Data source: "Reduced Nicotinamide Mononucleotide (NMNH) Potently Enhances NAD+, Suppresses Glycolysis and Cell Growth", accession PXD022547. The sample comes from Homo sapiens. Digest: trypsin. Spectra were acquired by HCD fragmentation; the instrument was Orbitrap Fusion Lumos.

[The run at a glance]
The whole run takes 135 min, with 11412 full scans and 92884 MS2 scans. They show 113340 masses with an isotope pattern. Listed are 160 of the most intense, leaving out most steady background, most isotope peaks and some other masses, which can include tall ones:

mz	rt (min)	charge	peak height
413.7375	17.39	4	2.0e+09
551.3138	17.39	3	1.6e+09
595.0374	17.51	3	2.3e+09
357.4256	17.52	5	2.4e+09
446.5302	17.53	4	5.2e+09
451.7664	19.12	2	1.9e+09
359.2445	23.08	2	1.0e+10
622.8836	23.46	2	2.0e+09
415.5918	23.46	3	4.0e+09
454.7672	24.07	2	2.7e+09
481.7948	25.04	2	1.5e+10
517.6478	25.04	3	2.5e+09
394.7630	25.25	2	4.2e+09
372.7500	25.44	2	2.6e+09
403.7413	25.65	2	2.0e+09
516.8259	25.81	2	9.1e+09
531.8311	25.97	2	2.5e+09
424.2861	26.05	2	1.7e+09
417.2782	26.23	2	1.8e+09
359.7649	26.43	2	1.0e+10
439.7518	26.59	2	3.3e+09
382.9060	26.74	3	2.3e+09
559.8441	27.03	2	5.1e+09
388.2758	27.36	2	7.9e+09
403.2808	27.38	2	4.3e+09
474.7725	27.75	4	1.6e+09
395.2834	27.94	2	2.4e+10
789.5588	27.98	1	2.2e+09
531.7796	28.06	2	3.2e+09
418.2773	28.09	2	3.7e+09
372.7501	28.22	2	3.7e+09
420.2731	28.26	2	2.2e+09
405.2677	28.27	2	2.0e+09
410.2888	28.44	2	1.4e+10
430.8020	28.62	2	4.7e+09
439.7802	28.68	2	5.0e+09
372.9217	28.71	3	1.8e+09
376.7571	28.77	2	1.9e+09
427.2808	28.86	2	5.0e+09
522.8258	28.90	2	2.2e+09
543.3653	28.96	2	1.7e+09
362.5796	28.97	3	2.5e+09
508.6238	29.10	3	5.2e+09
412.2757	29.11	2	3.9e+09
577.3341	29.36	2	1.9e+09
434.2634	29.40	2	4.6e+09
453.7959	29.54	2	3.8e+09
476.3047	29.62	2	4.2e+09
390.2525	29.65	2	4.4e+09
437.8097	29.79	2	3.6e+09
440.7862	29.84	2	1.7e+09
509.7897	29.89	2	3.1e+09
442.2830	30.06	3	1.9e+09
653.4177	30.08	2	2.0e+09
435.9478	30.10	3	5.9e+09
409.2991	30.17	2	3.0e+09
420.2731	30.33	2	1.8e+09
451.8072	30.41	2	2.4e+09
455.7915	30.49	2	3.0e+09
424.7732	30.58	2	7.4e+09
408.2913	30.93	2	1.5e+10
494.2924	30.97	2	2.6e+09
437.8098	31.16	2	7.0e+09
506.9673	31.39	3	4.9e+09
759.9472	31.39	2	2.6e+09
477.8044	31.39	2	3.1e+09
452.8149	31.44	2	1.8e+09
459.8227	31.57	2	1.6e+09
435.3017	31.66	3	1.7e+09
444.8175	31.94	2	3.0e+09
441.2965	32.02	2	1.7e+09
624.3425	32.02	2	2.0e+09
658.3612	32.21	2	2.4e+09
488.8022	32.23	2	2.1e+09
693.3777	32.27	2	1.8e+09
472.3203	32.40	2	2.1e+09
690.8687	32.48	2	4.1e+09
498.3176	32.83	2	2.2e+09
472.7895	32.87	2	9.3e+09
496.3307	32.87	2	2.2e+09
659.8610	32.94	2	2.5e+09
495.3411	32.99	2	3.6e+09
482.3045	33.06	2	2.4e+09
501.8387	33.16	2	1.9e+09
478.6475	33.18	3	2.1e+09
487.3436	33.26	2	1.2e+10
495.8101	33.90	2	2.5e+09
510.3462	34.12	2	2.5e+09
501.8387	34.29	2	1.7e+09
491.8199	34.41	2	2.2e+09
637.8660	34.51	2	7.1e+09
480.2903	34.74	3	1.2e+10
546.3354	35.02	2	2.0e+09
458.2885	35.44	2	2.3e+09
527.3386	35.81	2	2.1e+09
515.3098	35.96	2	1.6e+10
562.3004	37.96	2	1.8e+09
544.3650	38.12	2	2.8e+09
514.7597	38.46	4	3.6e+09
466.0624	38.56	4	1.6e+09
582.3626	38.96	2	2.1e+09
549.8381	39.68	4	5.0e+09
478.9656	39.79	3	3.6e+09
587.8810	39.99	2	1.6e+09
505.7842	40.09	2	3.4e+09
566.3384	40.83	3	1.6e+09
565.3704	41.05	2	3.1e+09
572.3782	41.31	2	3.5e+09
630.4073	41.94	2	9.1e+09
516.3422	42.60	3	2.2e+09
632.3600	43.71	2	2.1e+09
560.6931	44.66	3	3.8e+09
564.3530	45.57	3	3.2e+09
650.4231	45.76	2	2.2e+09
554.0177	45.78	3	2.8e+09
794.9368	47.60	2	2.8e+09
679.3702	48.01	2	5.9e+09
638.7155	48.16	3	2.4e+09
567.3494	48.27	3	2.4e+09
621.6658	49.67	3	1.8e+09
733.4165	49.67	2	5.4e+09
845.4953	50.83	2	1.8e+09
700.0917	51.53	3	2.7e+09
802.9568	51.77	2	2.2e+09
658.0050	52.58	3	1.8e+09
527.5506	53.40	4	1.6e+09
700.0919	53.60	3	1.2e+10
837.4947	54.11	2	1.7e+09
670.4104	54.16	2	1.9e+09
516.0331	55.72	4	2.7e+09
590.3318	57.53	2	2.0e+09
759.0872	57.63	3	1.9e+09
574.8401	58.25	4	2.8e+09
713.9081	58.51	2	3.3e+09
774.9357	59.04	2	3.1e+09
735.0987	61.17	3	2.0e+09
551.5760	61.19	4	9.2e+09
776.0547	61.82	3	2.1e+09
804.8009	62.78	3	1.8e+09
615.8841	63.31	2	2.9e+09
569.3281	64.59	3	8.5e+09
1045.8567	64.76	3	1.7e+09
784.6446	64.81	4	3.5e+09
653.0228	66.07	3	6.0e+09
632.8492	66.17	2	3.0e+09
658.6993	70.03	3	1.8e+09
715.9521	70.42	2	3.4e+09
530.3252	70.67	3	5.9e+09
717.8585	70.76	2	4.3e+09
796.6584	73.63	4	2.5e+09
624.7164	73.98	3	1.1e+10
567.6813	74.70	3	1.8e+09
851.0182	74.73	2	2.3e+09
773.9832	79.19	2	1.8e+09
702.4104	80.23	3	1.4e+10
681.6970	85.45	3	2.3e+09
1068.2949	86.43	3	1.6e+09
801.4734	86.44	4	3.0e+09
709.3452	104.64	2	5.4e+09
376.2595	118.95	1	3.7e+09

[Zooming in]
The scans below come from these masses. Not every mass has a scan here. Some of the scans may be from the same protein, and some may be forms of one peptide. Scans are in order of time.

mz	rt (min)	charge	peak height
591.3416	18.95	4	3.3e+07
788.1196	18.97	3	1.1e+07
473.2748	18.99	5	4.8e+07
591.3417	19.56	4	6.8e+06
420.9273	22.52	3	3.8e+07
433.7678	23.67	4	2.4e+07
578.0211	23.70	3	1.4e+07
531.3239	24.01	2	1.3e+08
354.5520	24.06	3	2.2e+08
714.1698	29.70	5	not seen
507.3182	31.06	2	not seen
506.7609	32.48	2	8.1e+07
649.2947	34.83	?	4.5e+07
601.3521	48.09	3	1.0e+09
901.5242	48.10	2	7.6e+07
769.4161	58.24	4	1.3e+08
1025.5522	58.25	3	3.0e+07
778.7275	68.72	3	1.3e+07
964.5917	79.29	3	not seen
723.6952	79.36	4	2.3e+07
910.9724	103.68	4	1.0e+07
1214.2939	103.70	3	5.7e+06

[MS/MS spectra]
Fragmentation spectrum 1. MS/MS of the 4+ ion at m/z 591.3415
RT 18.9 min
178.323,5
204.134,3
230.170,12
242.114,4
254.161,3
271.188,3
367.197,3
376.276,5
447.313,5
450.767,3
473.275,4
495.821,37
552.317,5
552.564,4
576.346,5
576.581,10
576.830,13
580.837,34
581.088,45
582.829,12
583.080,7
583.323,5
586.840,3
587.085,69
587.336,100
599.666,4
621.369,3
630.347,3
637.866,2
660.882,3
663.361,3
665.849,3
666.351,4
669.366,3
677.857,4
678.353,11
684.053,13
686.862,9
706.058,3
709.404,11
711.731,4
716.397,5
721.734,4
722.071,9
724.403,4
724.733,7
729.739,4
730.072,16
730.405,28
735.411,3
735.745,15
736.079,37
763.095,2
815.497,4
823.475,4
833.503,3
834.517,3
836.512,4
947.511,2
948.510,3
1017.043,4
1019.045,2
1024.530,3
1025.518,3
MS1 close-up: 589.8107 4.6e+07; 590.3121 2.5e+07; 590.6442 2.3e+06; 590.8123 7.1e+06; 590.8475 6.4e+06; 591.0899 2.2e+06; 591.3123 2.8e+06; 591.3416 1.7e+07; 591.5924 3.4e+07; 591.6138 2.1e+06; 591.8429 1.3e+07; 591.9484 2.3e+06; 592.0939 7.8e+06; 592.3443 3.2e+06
Assignments: [(376.276, "y1 +K(+229.16)"), (447.313, "y2 +A"), (495.821, "y5++ +GK(+229.16)E"), (660.882, "y8++ +SQD"), (709.404, "y9++ +P"), (599.666, "y13+++"), (684.053, "y15+++ +PR"), (736.079, "y16+++ +R"), (552.317, "y16++++"), (254.161, "b6+++"), (473.275, "b8++ +NA"), (686.862, "b12++"), (677.857, "b12-H2O++"), (678.353, "b12-NH3++"), (586.840, "parent-H2O++++"), (587.085, "parent-NH3++++"), (230.170, "tag ion"), (552.564, "y16++++ 13C"), (587.336, "parent-NH3++++ 13C")]
Shortlist:
1. RRPRPPNAPSQDGK(+229.16)EAK(+229.16) (near certain, 99%)

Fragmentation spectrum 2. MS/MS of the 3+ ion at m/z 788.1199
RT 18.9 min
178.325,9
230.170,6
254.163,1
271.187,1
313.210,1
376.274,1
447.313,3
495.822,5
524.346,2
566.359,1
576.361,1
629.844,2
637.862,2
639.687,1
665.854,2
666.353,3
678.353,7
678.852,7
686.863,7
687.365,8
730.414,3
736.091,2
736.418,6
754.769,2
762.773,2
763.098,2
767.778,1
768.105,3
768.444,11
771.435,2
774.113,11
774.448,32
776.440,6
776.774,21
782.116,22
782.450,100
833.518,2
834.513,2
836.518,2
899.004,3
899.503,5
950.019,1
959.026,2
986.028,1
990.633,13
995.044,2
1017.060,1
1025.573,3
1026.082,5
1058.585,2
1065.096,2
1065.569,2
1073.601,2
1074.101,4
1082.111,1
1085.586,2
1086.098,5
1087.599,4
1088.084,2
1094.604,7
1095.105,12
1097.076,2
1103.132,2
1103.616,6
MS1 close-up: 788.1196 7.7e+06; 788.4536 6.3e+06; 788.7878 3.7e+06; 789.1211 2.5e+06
The same neutral mass as scan 1, at another charge and at about the same time. Shared peaks include scan 1's b12++, y1, y2, y5++ and y16+++.
Assignments: [(376.274, "y1 +K(+229.16)"), (447.313, "y2 +A"), (576.361, "y3 +E"), (990.633, "y5 +GK(+229.16)"), (495.822, "y5++"), (899.004, "y13++"), (1025.573, "y15++ +PR"), (1103.616, "y16++ +R"), (736.091, "y16+++"), (313.210, "b2 +RR"), (566.359, "b4 +PR"), (686.863, "b12++"), (736.418, "y10-NH3++"), (1017.060, "y15-NH3++"), (1094.604, "y16-H2O++"), (1095.105, "y16-NH3++"), (678.353, "b12-NH3++"), (950.019, "b15-NH3++"), (782.116, "parent-H2O+++"), (782.450, "parent-NH3+++"), (254.163, "int(RP)"), (230.170, "tag ion"), (678.852, "b12-NH3++ 13C"), (687.365, "b12++ 13C"), (899.503, "y13++ 13C"), (1026.082, "y15++ 13C")]
Shortlist:
1. RRPRPPNAPSQDGK(+229.16)EAK(+229.16) (toss-up, 60%)

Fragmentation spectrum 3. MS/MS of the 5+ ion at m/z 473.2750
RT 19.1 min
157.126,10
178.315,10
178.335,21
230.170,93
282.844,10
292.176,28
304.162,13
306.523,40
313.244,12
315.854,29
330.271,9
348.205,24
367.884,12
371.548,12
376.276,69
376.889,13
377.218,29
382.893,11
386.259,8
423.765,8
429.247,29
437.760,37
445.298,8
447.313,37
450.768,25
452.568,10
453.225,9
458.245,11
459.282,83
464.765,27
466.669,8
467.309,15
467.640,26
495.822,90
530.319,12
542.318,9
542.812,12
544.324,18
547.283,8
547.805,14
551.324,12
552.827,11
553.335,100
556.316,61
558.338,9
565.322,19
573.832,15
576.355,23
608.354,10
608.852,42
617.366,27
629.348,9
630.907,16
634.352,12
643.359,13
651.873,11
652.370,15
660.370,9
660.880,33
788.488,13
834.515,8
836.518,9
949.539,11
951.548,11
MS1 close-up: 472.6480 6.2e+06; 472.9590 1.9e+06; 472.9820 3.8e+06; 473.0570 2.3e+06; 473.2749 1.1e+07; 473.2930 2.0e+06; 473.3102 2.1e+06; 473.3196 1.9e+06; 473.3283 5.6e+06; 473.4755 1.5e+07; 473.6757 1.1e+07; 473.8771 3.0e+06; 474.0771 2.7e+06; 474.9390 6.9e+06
Same neutral mass as scan 1, in a different charge state and at about the same time. The peaks in common include scan 1's y1, y2, y5++ and y8++.
Assignments: [(376.276, "y1 +K(+229.16)"), (447.313, "y2 +A"), (576.355, "y3 +E"), (467.309, "y4++ +K(+229.16)"), (495.822, "y5++ +G"), (553.335, "y6++ +D"), (617.366, "y7++ +Q"), (660.880, "y8++ +S"), (437.760, "b7++"), (292.176, "b7+++"), (315.854, "b8+++ +A"), (348.205, "b9+++ +P"), (565.322, "b10++ +S"), (377.218, "b10+++"), (629.348, "b11++ +Q"), (458.245, "b12+++ +D"), (544.324, "y6-H2O++"), (608.354, "y7-H2O++"), (608.852, "y7-NH3++"), (651.873, "y8-H2O++"), (652.370, "y8-NH3++"), (429.247, "b7-NH3++"), (464.765, "b8-NH3++"), (556.316, "b10-H2O++"), (230.170, "tag ion")]
Shortlist:
1. RRPRPPNAPSQDGK(+229.16)EAK(+229.16) (near certain, 99%)

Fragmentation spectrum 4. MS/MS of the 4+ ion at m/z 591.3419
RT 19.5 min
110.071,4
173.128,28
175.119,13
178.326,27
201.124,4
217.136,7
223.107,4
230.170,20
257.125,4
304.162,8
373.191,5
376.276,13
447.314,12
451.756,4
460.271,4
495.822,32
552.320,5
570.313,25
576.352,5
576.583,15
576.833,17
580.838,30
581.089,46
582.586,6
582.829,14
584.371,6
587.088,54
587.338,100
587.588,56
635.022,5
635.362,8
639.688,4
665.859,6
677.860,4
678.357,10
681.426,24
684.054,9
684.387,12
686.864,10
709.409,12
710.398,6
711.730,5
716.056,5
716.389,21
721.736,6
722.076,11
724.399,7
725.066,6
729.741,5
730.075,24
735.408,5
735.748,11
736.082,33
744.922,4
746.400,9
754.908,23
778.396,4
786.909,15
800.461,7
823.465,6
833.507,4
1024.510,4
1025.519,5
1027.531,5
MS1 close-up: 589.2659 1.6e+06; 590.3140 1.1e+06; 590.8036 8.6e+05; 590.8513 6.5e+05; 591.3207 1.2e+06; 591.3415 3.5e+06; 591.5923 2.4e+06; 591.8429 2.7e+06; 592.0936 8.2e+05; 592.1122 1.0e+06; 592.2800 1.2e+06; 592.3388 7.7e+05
Same neutral mass as scan 3, in a different charge state and at about the same time. Shared peaks include scan 3's y1, y2, y3 and y5++.
Assignments: [(376.276, "y1 +K(+229.16)"), (447.314, "y2 +A"), (576.352, "y3 +E"), (495.822, "y5++ +GK(+229.16)"), (709.409, "y9++"), (744.922, "y10++ +A"), (684.054, "y15+++"), (736.082, "y16+++ +R"), (552.320, "y16++++"), (686.864, "b12++"), (677.860, "b12-H2O++"), (678.357, "b12-NH3++"), (587.088, "parent-NH3++++"), (230.170, "tag ion"), (587.338, "parent-NH3++++ 13C"), (587.588, "parent-NH3++++ 13C2"), (684.387, "y15+++ 13C")]
Shortlist:
1. RRPRPPNAPSQDGK(+229.16)EAK(+229.16) (near certain, 99%)

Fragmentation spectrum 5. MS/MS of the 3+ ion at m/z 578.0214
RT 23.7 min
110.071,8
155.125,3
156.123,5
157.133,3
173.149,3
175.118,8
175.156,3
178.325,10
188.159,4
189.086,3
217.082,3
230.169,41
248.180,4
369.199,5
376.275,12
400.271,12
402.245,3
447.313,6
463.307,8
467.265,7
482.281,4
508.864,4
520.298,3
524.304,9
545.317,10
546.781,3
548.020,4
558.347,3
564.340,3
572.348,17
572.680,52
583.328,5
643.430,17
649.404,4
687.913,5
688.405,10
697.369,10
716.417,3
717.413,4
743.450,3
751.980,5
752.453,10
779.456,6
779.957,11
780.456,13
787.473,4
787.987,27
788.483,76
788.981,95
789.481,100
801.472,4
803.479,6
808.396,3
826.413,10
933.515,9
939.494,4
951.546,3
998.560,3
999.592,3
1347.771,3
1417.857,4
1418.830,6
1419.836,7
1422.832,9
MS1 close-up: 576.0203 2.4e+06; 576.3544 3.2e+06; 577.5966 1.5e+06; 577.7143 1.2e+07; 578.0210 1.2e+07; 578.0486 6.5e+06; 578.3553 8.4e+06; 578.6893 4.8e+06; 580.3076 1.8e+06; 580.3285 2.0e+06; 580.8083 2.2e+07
Assignments: [(376.275, "y1 +K(+229.16)"), (447.313, "y2 +A"), (643.430, "y4 +PV"), (400.271, "y5++ +R"), (933.515, "b4"), (467.265, "b4++"), (545.317, "b5++ +R"), (801.472, "b3-NH3"), (572.348, "parent-NH3+++"), (230.169, "tag ion")]
Shortlist:
1. (+229.16)-K(+229.16)AC(+57.02)DRPVAK(+229.16) (very likely, 90%)

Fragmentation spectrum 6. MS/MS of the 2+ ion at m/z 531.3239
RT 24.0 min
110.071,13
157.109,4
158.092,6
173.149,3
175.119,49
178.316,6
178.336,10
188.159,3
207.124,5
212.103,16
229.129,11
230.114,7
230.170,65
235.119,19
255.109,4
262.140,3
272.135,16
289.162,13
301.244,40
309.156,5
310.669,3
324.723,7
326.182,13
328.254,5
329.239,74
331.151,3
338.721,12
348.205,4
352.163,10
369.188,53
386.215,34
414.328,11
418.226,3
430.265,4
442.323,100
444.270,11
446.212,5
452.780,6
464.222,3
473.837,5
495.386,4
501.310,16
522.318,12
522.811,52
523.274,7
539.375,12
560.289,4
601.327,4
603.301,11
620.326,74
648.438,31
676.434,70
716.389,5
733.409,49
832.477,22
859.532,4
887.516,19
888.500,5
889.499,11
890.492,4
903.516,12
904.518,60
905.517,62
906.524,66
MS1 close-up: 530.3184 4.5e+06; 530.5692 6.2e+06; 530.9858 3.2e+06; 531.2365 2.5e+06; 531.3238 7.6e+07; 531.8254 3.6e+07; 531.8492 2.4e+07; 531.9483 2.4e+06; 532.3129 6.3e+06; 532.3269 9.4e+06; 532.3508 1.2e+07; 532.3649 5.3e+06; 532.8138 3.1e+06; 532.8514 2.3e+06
Assignments: [(175.119, "y1 +R"), (289.162, "y2 +N"), (386.215, "y3 +P"), (523.274, "y4 +H"), (262.140, "y4++"), (620.326, "y5 +P"), (310.669, "y5++"), (733.409, "y6 +L"), (329.239, "b1 +(+229.16)-V"), (442.323, "b2 +L"), (539.375, "b3 +P"), (676.434, "b4 +H"), (338.721, "b4++"), (444.270, "b6++ +PN"), (157.109, "y1-H2O"), (158.092, "y1-NH3"), (272.135, "y2-NH3"), (369.188, "y3-NH3"), (603.301, "y5-NH3"), (716.389, "y6-NH3"), (301.244, "a1"), (414.328, "a2"), (648.438, "a4"), (522.318, "parent-H2O++"), (522.811, "parent-NH3++"), (207.124, "int(PH-CO)"), (212.103, "int(PN)"), (235.119, "int(PH)"), (348.205, "int(LPH)"), (446.212, "int(PHPN)"), (110.071, "imm(H)"), (230.170, "tag ion")]
Shortlist:
1. (+229.16)-VLPHPNR (near certain, 99%)

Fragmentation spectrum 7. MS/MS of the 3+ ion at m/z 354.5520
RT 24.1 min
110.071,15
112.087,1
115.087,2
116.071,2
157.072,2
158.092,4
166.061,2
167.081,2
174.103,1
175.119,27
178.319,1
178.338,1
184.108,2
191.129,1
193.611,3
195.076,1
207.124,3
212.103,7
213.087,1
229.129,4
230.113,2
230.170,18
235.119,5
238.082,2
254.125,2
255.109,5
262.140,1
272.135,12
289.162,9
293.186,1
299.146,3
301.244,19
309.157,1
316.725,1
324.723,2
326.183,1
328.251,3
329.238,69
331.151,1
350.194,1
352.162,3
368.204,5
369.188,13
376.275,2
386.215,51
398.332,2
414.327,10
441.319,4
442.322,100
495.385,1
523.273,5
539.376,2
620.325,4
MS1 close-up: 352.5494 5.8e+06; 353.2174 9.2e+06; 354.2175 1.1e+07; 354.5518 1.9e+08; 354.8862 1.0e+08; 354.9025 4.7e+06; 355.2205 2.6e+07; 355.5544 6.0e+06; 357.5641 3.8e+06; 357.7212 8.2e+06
The same neutral mass as scan 6, in a different charge state and at about the same time. The peaks in common include scan 6's b2, b3, y1, y2, y3, y4, y4++ and y5.
Assignments: [(175.119, "y1 +R"), (289.162, "y2 +N"), (386.215, "y3 +P"), (193.611, "y3++"), (523.273, "y4 +H"), (262.140, "y4++"), (620.325, "y5 +P"), (329.238, "b1 +(+229.16)-V"), (442.322, "b2 +L"), (539.376, "b3 +P"), (158.092, "y1-NH3"), (272.135, "y2-NH3"), (368.204, "y3-H2O"), (369.188, "y3-NH3"), (301.244, "a1"), (414.327, "a2"), (184.108, "int(PN-CO)"), (207.124, "int(PH-CO)"), (212.103, "int(PN)"), (235.119, "int(PH)"), (110.071, "imm(H)"), (112.087, "imm(R-NH3)"), (230.170, "tag ion")]
Shortlist:
1. (+229.16)-VLPHPNR (near certain, 99%)

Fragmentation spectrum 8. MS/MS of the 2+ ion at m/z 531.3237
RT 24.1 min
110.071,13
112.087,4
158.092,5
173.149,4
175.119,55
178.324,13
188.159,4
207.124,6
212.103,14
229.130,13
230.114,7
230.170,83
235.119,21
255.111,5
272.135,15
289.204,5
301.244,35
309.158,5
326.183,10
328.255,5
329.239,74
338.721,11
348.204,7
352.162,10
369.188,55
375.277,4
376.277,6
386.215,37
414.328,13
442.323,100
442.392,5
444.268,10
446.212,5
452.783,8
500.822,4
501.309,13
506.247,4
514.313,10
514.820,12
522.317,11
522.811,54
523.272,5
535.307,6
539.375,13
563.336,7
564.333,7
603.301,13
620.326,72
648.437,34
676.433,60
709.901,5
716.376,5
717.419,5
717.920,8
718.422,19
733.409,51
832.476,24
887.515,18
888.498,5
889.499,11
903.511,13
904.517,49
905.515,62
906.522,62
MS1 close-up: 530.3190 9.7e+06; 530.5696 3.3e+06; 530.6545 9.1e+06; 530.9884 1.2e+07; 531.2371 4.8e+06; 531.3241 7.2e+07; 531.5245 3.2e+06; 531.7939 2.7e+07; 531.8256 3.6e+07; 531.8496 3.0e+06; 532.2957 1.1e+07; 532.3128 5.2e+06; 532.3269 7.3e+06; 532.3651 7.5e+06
Same precursor as scan 6 and at about the same time. The peaks in common include scan 6's b4, b4++, b6++, y1, y3, y4, y5 and y6.
Assignments: [(175.119, "y1 +R"), (386.215, "y3 +PN"), (523.272, "y4 +H"), (620.326, "y5 +P"), (733.409, "y6 +L"), (329.239, "b1 +(+229.16)-V"), (442.323, "b2 +L"), (539.375, "b3 +P"), (676.433, "b4 +H"), (338.721, "b4++"), (444.268, "b6++ +PN"), (158.092, "y1-NH3"), (272.135, "y2-NH3"), (369.188, "y3-NH3"), (506.247, "y4-NH3"), (603.301, "y5-NH3"), (716.376, "y6-NH3"), (301.244, "a1"), (414.328, "a2"), (648.437, "a4"), (522.317, "parent-H2O++"), (522.811, "parent-NH3++"), (207.124, "int(PH-CO)"), (212.103, "int(PN)"), (235.119, "int(PH)"), (348.204, "int(LPH)"), (446.212, "int(PHPN)"), (110.071, "imm(H)"), (112.087, "imm(R-NH3)"), (230.170, "tag ion")]
Shortlist:
1. (+229.16)-VLPHPNR (near certain, 99%)

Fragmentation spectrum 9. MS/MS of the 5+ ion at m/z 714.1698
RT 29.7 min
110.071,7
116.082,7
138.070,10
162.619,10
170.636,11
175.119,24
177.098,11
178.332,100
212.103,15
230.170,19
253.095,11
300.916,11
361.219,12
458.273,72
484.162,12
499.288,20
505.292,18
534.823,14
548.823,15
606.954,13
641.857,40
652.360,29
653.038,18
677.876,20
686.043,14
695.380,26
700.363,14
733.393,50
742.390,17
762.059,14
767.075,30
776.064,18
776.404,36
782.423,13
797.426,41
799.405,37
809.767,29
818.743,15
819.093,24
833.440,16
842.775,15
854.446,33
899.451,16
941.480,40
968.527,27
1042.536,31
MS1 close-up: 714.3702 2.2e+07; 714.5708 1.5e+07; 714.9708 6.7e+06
Assignments: [(175.119, "y1 +R"), (361.219, "y3 +SV"), (458.273, "y4 +P"), (700.363, "y6 +NQ"), (797.426, "y7 +P"), (854.446, "y8 +G"), (941.480, "y9 +S"), (1042.536, "y10 +T"), (505.292, "b5"), (499.288, "b10++"), (548.823, "b11++ +V"), (641.857, "b13++ +GE"), (799.405, "b16++ +AED"), (652.360, "b17+++ +K(+229.16)"), (695.380, "b18+++ +E"), (733.393, "b19+++ +N"), (776.064, "b20+++ +Q"), (212.103, "int(PN)"), (230.170, "tag ion"), (776.404, "b20+++ 13C")]
Shortlist:
1. GPPRPRPAPAVGEAEDK(+229.16)ENQQATSGPNQPSVR (near certain, 99%)

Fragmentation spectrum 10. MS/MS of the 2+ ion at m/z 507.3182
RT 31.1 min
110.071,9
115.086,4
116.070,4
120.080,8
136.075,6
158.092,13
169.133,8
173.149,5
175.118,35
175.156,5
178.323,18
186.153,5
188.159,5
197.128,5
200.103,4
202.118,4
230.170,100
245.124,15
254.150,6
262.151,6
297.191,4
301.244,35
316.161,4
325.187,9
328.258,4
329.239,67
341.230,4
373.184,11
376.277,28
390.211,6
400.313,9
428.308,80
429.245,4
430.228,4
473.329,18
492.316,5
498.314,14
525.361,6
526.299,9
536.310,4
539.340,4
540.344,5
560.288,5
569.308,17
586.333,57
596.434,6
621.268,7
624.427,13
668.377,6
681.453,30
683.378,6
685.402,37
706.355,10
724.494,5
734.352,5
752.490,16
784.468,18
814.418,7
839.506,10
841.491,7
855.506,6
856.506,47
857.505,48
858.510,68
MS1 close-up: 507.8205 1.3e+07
Assignments: [(175.118, "y1 +R"), (262.151, "y2 +S"), (390.211, "y4 +GA"), (586.333, "y6 +PV"), (685.402, "y7 +V"), (329.239, "b1 +(+229.16)-V"), (428.308, "b2 +V"), (525.361, "b3 +P"), (624.427, "b4 +V"), (681.453, "b5 +G"), (752.490, "b6 +A"), (158.092, "y1-NH3"), (245.124, "y2-NH3"), (316.161, "y3-NH3"), (373.184, "y4-NH3"), (569.308, "y6-NH3"), (668.377, "y7-NH3"), (301.244, "a1"), (400.313, "a2"), (596.434, "a4"), (724.494, "a6"), (498.314, "parent-H2O++"), (169.133, "int(VP-CO)"), (197.128, "int(VP)"), (254.150, "int(PVG)"), (325.187, "int(PVGA)"), (230.170, "tag ion")]
Shortlist:
1. (+229.16)-VVPVGASR (near certain, 99%)

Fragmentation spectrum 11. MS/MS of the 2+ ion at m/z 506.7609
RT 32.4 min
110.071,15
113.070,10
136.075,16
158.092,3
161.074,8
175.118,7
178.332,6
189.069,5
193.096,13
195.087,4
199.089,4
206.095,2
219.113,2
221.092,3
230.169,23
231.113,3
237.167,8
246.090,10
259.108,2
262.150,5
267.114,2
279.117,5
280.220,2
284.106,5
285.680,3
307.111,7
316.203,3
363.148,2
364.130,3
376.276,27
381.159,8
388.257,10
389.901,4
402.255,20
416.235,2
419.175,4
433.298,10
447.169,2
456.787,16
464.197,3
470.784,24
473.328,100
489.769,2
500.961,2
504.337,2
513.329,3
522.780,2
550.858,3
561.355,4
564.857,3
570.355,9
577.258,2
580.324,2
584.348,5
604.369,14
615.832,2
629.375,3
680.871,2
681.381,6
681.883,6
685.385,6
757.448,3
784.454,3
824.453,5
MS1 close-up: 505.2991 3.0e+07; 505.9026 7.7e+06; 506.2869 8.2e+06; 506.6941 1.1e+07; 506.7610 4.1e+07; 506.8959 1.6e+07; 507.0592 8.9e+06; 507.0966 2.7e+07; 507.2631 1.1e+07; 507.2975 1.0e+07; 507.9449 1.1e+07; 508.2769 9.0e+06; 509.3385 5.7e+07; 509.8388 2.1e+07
Assignments: [(376.276, "y1 +K(+229.16)"), (473.328, "y2 +P"), (604.369, "y3 +M"), (824.453, "y5 +GY"), (189.069, "b2 +GM"), (246.090, "b3 +G"), (161.074, "a2"), (136.075, "imm(Y)"), (230.169, "tag ion")]
Shortlist:
1. GMGYMPK(+229.16) (very likely, 95%)

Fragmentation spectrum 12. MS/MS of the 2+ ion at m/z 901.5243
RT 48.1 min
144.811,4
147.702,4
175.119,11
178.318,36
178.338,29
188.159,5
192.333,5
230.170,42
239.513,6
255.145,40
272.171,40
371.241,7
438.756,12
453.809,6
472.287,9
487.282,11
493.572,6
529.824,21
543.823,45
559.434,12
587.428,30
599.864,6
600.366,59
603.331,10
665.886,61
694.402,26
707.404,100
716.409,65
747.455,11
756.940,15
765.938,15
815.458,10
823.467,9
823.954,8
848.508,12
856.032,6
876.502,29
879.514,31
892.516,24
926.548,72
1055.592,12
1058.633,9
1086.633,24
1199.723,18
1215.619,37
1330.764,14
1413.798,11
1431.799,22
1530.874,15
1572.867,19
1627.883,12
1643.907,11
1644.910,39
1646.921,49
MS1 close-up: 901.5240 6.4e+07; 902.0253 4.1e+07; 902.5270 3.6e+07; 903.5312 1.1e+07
Assignments: [(175.119, "y1 +R"), (272.171, "y2 +P"), (371.241, "y3 +V"), (472.287, "y4 +T"), (603.331, "y5 +M"), (716.409, "y6 +I"), (926.548, "y8 +PI"), (1055.592, "y9 +E"), (1215.619, "y10 +C(+57.02)"), (587.428, "b1 +(+229.16)-K(+229.16)"), (747.455, "b2 +C(+57.02)"), (876.502, "b3 +E"), (1086.633, "b5 +PI"), (543.823, "b5++"), (1199.723, "b6 +I"), (600.366, "b6++"), (1330.764, "b7 +M"), (665.886, "b7++"), (1431.799, "b8 +T"), (1530.874, "b9 +V"), (765.938, "b9++"), (255.145, "y2-NH3"), (1413.798, "b8-H2O"), (707.404, "b8-H2O++"), (756.940, "b9-H2O++"), (559.434, "a1"), (848.508, "a3"), (892.516, "parent-H2O++"), (230.170, "tag ion")]
Shortlist:
1. (+229.16)-K(+229.16)C(+57.02)EPIIMTVPR (near certain, 99%)

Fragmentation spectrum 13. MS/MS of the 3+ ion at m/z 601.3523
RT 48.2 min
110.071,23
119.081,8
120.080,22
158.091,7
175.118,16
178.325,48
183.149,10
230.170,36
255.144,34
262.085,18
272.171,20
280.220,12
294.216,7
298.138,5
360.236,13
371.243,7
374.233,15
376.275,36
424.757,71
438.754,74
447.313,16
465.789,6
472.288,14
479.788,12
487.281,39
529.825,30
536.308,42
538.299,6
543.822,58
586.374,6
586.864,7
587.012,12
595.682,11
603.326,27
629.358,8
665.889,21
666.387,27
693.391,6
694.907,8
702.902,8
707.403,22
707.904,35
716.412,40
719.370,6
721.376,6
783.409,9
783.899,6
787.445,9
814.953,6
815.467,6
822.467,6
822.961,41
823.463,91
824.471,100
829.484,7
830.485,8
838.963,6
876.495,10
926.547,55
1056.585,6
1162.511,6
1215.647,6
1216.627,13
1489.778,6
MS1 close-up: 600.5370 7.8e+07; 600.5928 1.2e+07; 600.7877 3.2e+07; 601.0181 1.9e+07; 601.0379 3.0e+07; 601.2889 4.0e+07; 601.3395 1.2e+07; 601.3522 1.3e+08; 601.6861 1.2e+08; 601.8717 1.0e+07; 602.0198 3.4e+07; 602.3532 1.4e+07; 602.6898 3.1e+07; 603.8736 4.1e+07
The same neutral mass as scan 12, at another charge and at about the same time. The peaks in common include that scan's b7++, y1, y2, y3, y4, y5, y6 and y8.
Assignments: [(175.118, "y1 +R"), (272.171, "y2 +P"), (371.243, "y3 +V"), (472.288, "y4 +T"), (603.326, "y5 +M"), (716.412, "y6 +I"), (829.484, "y7 +I"), (926.547, "y8 +P"), (294.216, "b1++ +(+229.16)-K(+229.16)"), (374.233, "b2++ +C(+57.02)"), (876.495, "b3 +E"), (438.754, "b3++"), (487.281, "b4++ +P"), (543.822, "b5++ +I"), (665.889, "b7++ +IM"), (158.091, "y1-NH3"), (255.144, "y2-NH3"), (707.403, "b8-H2O++"), (707.904, "b8-NH3++"), (595.682, "parent-NH3+++"), (230.170, "tag ion"), (666.387, "b7++ 13C")]
Shortlist:
1. (+229.16)-K(+229.16)C(+57.02)EPIIMTVPR (near certain, 99%)

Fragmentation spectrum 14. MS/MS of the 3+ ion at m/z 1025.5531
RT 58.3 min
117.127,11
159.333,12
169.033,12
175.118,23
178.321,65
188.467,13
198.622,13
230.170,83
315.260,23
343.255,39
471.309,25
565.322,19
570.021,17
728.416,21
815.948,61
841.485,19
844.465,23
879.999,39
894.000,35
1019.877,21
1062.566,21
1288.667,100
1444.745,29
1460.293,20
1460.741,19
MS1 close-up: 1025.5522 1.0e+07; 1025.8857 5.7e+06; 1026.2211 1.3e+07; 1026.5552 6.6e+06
Assignments: [(175.118, "y1 +R"), (565.322, "y5"), (1062.566, "y10"), (1288.667, "y12 +PE"), (1444.745, "y14 +GV"), (343.255, "b1 +(+229.16)-I"), (471.309, "b2 +Q"), (728.416, "b5 +AGE"), (841.485, "b6 +I"), (815.948, "b11++"), (844.465, "b12++ +G"), (894.000, "b13++ +V"), (315.260, "a1"), (1019.877, "parent-NH3+++"), (230.170, "tag ion")]
Shortlist:
1. (+229.16)-IQAGEIGEMK(+229.16)DGVPEGAQLQGPVHR (very likely, 90%)

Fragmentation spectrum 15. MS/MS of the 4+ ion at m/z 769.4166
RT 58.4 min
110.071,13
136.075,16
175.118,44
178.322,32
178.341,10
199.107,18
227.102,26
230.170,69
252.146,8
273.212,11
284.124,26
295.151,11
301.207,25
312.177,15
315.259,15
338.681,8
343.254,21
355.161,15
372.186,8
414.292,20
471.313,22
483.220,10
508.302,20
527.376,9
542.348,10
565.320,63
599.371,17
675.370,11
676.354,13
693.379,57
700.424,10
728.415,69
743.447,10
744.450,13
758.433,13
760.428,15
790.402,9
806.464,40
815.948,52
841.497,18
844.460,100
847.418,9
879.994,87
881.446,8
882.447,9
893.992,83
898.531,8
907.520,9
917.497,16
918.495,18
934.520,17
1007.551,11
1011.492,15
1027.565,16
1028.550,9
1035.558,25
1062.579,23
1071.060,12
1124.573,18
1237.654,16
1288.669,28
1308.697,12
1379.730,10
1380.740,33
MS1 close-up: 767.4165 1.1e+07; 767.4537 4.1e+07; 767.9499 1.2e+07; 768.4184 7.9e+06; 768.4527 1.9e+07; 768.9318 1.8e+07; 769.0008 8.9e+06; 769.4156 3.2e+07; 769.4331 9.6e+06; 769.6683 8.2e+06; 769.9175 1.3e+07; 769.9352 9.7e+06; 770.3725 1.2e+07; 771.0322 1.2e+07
Same neutral mass as scan 14, at another charge and at about the same time. Shared peaks include that scan's b6, b11++, b12++, b13++, y1, y5, y10 and y12.
Assignments: [(175.118, "y1 +R"), (312.177, "y2 +H"), (508.302, "y4 +PV"), (565.320, "y5 +G"), (693.379, "y6 +Q"), (806.464, "y7 +L"), (934.520, "y8 +Q"), (1062.579, "y10 +GA"), (1288.669, "y12 +PE"), (343.254, "b1 +(+229.16)-I"), (471.313, "b2 +Q"), (542.348, "b3 +A"), (599.371, "b4 +G"), (728.415, "b5 +E"), (841.497, "b6 +I"), (1027.565, "b8 +GE"), (758.433, "b10++ +MK(+229.16)"), (815.948, "b11++ +D"), (844.460, "b12++ +G"), (893.992, "b13++ +V"), (1035.558, "b16++ +PEG"), (1071.060, "b17++ +A"), (295.151, "y2-NH3"), (676.354, "y6-NH3"), (338.681, "y6-NH3++"), (917.497, "y8-NH3"), (315.259, "a1"), (199.107, "int(PE-CO)"), (227.102, "int(PE)"), (284.124, "int(PEG)"), (355.161, "int(PEGA)"), (483.220, "int(PEGAQ)"), (675.370, "int(GEMK(+229.16))"), (110.071, "imm(H)"), (230.170, "tag ion"), (918.495, "y8-NH3 13C")]
Shortlist:
1. (+229.16)-IQAGEIGEMK(+229.16)DGVPEGAQLQGPVHR (near certain, 99%)

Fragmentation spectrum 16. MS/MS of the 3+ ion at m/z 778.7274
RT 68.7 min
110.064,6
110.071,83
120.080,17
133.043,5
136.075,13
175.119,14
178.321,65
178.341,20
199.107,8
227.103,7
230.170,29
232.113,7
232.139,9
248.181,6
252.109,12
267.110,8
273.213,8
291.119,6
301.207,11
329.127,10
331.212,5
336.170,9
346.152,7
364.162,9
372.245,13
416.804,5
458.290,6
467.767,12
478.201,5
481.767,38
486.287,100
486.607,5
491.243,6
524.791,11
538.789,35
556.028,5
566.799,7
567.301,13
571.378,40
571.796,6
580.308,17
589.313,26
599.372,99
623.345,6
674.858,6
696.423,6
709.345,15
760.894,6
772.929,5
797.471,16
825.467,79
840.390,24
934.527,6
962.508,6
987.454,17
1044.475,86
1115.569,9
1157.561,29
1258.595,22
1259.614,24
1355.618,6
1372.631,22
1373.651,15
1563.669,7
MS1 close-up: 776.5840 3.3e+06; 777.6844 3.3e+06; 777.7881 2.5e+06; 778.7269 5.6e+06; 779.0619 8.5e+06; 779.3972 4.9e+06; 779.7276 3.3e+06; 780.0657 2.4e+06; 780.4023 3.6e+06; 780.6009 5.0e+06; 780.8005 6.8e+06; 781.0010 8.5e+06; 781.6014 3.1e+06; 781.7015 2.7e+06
Assignments: [(175.119, "y1 +R"), (232.139, "y2 +G"), (331.212, "y3 +V"), (491.243, "y4 +C(+57.02)"), (709.345, "y6 +FA"), (840.390, "y7 +M"), (987.454, "y8 +F"), (1044.475, "y9 +G"), (1157.561, "y10 +I"), (301.207, "b1 +(+229.16)-A"), (372.245, "b2 +A"), (486.287, "b3 +N"), (599.372, "b4 +I"), (696.423, "b5 +P"), (825.467, "b6 +E"), (481.767, "b7++ +H"), (538.789, "b8++ +N"), (589.313, "b9++ +T"), (1355.618, "y12-NH3"), (580.308, "b9-H2O++"), (273.213, "a1"), (458.290, "a3"), (571.378, "a4"), (797.471, "a6"), (199.107, "int(PE-CO)"), (227.103, "int(PE)"), (252.109, "int(HN)"), (267.110, "int(EH)"), (346.152, "int(PEH-H2O)"), (364.162, "int(PEH)"), (110.071, "imm(H)"), (120.080, "imm(F)"), (133.043, "imm(C(cam))"), (230.170, "tag ion")]
Shortlist:
1. (+229.16)-AANIPEHNTIGFMFAC(+57.02)VGR (near certain, 99%)

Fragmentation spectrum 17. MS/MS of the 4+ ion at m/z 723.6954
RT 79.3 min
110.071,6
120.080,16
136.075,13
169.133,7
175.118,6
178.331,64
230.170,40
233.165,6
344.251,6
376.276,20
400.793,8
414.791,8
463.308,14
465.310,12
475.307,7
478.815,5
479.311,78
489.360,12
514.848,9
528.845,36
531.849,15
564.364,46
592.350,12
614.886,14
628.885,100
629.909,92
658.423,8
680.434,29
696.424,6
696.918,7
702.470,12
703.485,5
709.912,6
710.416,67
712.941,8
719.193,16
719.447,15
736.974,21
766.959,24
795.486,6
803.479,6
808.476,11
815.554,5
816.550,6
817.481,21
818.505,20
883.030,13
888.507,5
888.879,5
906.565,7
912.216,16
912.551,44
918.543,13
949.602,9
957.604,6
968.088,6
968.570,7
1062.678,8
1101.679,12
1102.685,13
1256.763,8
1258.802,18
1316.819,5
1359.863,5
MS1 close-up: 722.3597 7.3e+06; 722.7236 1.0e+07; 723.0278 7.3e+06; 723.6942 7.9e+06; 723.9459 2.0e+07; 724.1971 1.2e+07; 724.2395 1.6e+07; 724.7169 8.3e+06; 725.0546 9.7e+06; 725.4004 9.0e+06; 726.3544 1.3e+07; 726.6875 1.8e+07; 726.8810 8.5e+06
Assignments: [(376.276, "y1 +K(+229.16)"), (463.308, "y2 +S"), (592.350, "y3 +E"), (949.602, "y4 +K(+229.16)"), (475.307, "y4++"), (531.849, "y5++ +L"), (1258.802, "y7 +PV"), (629.909, "y7++"), (1359.863, "y8 +T"), (680.434, "y8++"), (736.974, "y9++ +L"), (818.505, "y10++ +Y"), (883.030, "y11++ +E"), (918.543, "y12++ +A"), (968.088, "y13++ +V"), (414.791, "b4++"), (957.604, "b5 +E"), (479.311, "b5++"), (528.845, "b6++ +V"), (564.364, "b7++ +A"), (1256.763, "b8 +E"), (628.885, "b8++"), (710.416, "b9++ +Y"), (766.959, "b10++ +L"), (817.481, "b11++ +T"), (808.476, "b11-H2O++"), (719.193, "parent-H2O++++"), (719.447, "parent-NH3++++"), (136.075, "imm(Y)"), (230.170, "tag ion")]
Shortlist:
1. (+229.16)-GK(+229.16)ALEVAEYLTPVLK(+229.16)ESK(+229.16) (near certain, 99%)

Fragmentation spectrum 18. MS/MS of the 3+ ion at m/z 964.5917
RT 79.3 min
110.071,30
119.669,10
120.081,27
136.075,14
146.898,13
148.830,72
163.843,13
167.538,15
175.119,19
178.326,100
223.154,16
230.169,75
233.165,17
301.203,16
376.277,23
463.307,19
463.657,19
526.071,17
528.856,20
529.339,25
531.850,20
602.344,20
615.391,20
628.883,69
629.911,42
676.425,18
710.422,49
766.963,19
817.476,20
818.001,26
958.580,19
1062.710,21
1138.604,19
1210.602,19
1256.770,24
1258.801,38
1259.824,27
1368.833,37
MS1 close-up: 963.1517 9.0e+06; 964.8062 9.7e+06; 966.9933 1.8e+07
The same neutral mass as scan 17, at another charge and at about the same time. Recurring here: scan 17's b9++, b10++, b11++, y1, y2, y5++, y7 and y7++.
Assignments: [(376.277, "y1 +K(+229.16)"), (463.307, "y2 +S"), (1062.710, "y5 +LK(+229.16)E"), (531.850, "y5++"), (1258.801, "y7 +PV"), (629.911, "y7++"), (1256.770, "b8"), (628.883, "b8++"), (710.422, "b9++ +Y"), (766.963, "b10++ +L"), (817.476, "b11++ +T"), (223.154, "y2-H2O++"), (958.580, "parent-H2O+++"), (136.075, "imm(Y)"), (230.169, "tag ion")]
Shortlist:
1. (+229.16)-GK(+229.16)ALEVAEYLTPVLK(+229.16)ESK(+229.16) (very likely, 90%)

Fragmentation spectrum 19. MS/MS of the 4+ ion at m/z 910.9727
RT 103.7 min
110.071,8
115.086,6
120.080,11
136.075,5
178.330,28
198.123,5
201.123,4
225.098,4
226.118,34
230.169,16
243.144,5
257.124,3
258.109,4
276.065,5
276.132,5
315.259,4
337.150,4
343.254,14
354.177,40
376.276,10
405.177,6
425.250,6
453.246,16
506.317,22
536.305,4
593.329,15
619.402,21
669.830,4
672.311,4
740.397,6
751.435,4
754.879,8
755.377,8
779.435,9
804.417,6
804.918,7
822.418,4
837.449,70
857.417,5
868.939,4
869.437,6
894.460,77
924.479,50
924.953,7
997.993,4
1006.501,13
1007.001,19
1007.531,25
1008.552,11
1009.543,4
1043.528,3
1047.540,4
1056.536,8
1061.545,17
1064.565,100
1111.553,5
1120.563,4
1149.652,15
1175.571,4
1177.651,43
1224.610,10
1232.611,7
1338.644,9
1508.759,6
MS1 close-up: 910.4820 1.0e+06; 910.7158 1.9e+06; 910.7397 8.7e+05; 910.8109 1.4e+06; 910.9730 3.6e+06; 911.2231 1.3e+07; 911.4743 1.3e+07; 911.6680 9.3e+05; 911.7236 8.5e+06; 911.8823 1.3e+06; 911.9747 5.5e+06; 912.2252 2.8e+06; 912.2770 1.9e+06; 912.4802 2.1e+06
Assignments: [(376.276, "y1 +K(+229.16)"), (536.305, "y2 +C(+57.02)"), (593.329, "y3 +G"), (740.397, "y4 +F"), (837.449, "y5 +P"), (924.479, "y6 +S"), (1061.545, "y7 +H"), (1224.610, "y8 +Y"), (1338.644, "y9 +N"), (669.830, "y9++"), (1508.759, "y11 +GI"), (754.879, "y11++"), (804.417, "y12++ +V"), (868.939, "y13++ +E"), (1006.501, "y15++ +FQ"), (1232.611, "y19++"), (343.254, "b1 +(+229.16)-I"), (506.317, "b2 +Y"), (619.402, "b3 +L"), (779.435, "b4 +C(+57.02)"), (894.460, "b5 +D"), (1007.531, "b6 +I"), (1064.565, "b7 +G"), (1177.651, "b8 +I"), (1043.528, "y7-H2O"), (997.993, "y15-NH3++"), (1111.553, "y17-NH3++"), (1175.571, "y18-NH3++"), (315.259, "a1"), (751.435, "a4"), (1149.652, "a8"), (198.123, "int(PQ-CO)"), (225.098, "int(HS)"), (226.118, "int(PQ)"), (257.124, "int(QQ)"), (258.109, "int(QE)"), (276.065, "int(C(+57.02)D)"), (276.132, "int(FQ)"), (354.177, "int(PQQ)"), (405.177, "int(FQE)"), (453.246, "int(PQQV)"), (110.071, "imm(H)"), (120.080, "imm(F)"), (136.075, "imm(Y)"), (230.169, "tag ion"), (755.377, "y11++ 13C"), (804.918, "y12++ 13C"), (869.437, "y13++ 13C"), (1007.001, "y15++ 13C")]
Shortlist:
1. (+229.16)-IYLC(+57.02)DIGIPQQVFQEVGINYHSPFGC(+57.02)K(+229.16) (near certain, 99%)

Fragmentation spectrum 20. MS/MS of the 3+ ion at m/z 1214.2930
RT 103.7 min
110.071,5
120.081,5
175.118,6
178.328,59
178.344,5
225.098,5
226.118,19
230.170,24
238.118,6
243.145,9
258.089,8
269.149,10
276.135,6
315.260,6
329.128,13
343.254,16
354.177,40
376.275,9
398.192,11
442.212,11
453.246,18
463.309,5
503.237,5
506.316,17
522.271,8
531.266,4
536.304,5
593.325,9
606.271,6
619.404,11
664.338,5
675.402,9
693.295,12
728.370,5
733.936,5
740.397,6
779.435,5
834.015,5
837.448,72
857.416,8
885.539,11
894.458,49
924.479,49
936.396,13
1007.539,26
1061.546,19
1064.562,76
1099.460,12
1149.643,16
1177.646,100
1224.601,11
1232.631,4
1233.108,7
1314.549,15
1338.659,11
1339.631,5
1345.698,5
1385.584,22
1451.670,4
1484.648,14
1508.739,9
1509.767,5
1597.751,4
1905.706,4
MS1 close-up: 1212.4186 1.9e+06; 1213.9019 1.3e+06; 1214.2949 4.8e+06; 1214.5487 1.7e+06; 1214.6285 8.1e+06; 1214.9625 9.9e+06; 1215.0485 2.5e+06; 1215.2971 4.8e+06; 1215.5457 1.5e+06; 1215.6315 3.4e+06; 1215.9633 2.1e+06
Same neutral mass as scan 19, in a different charge state and at about the same time. Shared peaks include that scan's y4, y5, y6, y7, y8, y9, y11 and y19++.
Assignments: [(376.275, "y1 +K(+229.16)"), (536.304, "y2 +C(+57.02)"), (593.325, "y3 +G"), (740.397, "y4 +F"), (837.448, "y5 +P"), (924.479, "y6 +S"), (1061.546, "y7 +H"), (531.266, "y7++"), (1224.601, "y8 +Y"), (1338.659, "y9 +N"), (1508.739, "y11 +GI"), (1232.631, "y19++"), (343.254, "b1 +(+229.16)-I"), (506.316, "b2 +Y"), (619.404, "b3 +L"), (779.435, "b4 +C(+57.02)"), (894.458, "b5 +D"), (1007.539, "b6 +I"), (1064.562, "b7 +G"), (1177.646, "b8 +I"), (522.271, "y7-H2O++"), (315.260, "a1"), (225.098, "int(HS)"), (226.118, "int(PQ)"), (276.135, "int(FQ)"), (354.177, "int(PQQ)"), (453.246, "int(PQQV)"), (728.370, "int(PQQVFQ)"), (110.071, "imm(H)"), (120.081, "imm(F)"), (230.170, "tag ion")]
Shortlist:
1. (+229.16)-IYLC(+57.02)DIGIPQQVFQEVGINYHSPFGC(+57.02)K(+229.16) (near certain, 99%)

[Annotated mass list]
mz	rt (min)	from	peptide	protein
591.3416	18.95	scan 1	RRPRPPNAPSQDGK(+229.16)EAK(+229.16)	YBX3
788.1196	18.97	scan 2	RRPRPPNAPSQDGK(+229.16)EAK(+229.16) (uncertain)	YBX3, if the peptide is right
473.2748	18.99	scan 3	RRPRPPNAPSQDGK(+229.16)EAK(+229.16)	YBX3
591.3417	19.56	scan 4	RRPRPPNAPSQDGK(+229.16)EAK(+229.16)	YBX3
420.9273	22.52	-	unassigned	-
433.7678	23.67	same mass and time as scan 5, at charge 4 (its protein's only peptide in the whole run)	(+229.16)-K(+229.16)AC(+57.02)DRPVAK(+229.16)	RPS19BP1 (rests on one peptide)
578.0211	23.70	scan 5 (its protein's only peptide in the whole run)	(+229.16)-K(+229.16)AC(+57.02)DRPVAK(+229.16)	RPS19BP1 (rests on one peptide)
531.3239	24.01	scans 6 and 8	(+229.16)-VLPHPNR	YBX3
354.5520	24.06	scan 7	(+229.16)-VLPHPNR	YBX3
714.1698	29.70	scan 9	GPPRPRPAPAVGEAEDK(+229.16)ENQQATSGPNQPSVR	YBX3
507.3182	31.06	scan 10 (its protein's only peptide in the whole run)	(+229.16)-VVPVGASR	PPAN (rests on one peptide)
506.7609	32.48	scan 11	GMGYMPK(+229.16)	CORO1C (or a close relative)
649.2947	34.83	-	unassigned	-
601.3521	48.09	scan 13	(+229.16)-K(+229.16)C(+57.02)EPIIMTVPR	CORO1C (or a close relative)
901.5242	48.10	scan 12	(+229.16)-K(+229.16)C(+57.02)EPIIMTVPR	CORO1C (or a close relative)
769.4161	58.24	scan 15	(+229.16)-IQAGEIGEMK(+229.16)DGVPEGAQLQGPVHR	YBX3
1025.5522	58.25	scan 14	(+229.16)-IQAGEIGEMK(+229.16)DGVPEGAQLQGPVHR	YBX3
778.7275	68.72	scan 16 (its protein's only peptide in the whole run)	(+229.16)-AANIPEHNTIGFMFAC(+57.02)VGR	FBXO22 (rests on one peptide)
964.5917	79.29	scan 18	(+229.16)-GK(+229.16)ALEVAEYLTPVLK(+229.16)ESK(+229.16)	ATG3
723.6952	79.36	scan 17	(+229.16)-GK(+229.16)ALEVAEYLTPVLK(+229.16)ESK(+229.16)	ATG3
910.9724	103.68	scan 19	(+229.16)-IYLC(+57.02)DIGIPQQVFQEVGINYHSPFGC(+57.02)K(+229.16)	EDC3
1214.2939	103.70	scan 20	(+229.16)-IYLC(+57.02)DIGIPQQVFQEVGINYHSPFGC(+57.02)K(+229.16)	EDC3

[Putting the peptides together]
- Scans 1, 3, 4, 6, 7, 8, 9, 14 and 15: 4 peptides of Y-box-binding protein 3 (YBX3, P16989). These scans cover residues 252-283, 295-326 and 337-353 of its 372 residues. Scan 2 may belong here too.
- Scans 11, 12 and 13: 2 peptides of Coronin-1C (CORO1C, Q9ULV4). These scans cover residues 316-322 and 342-352 of its 474 residues. Each could also come from a close relative.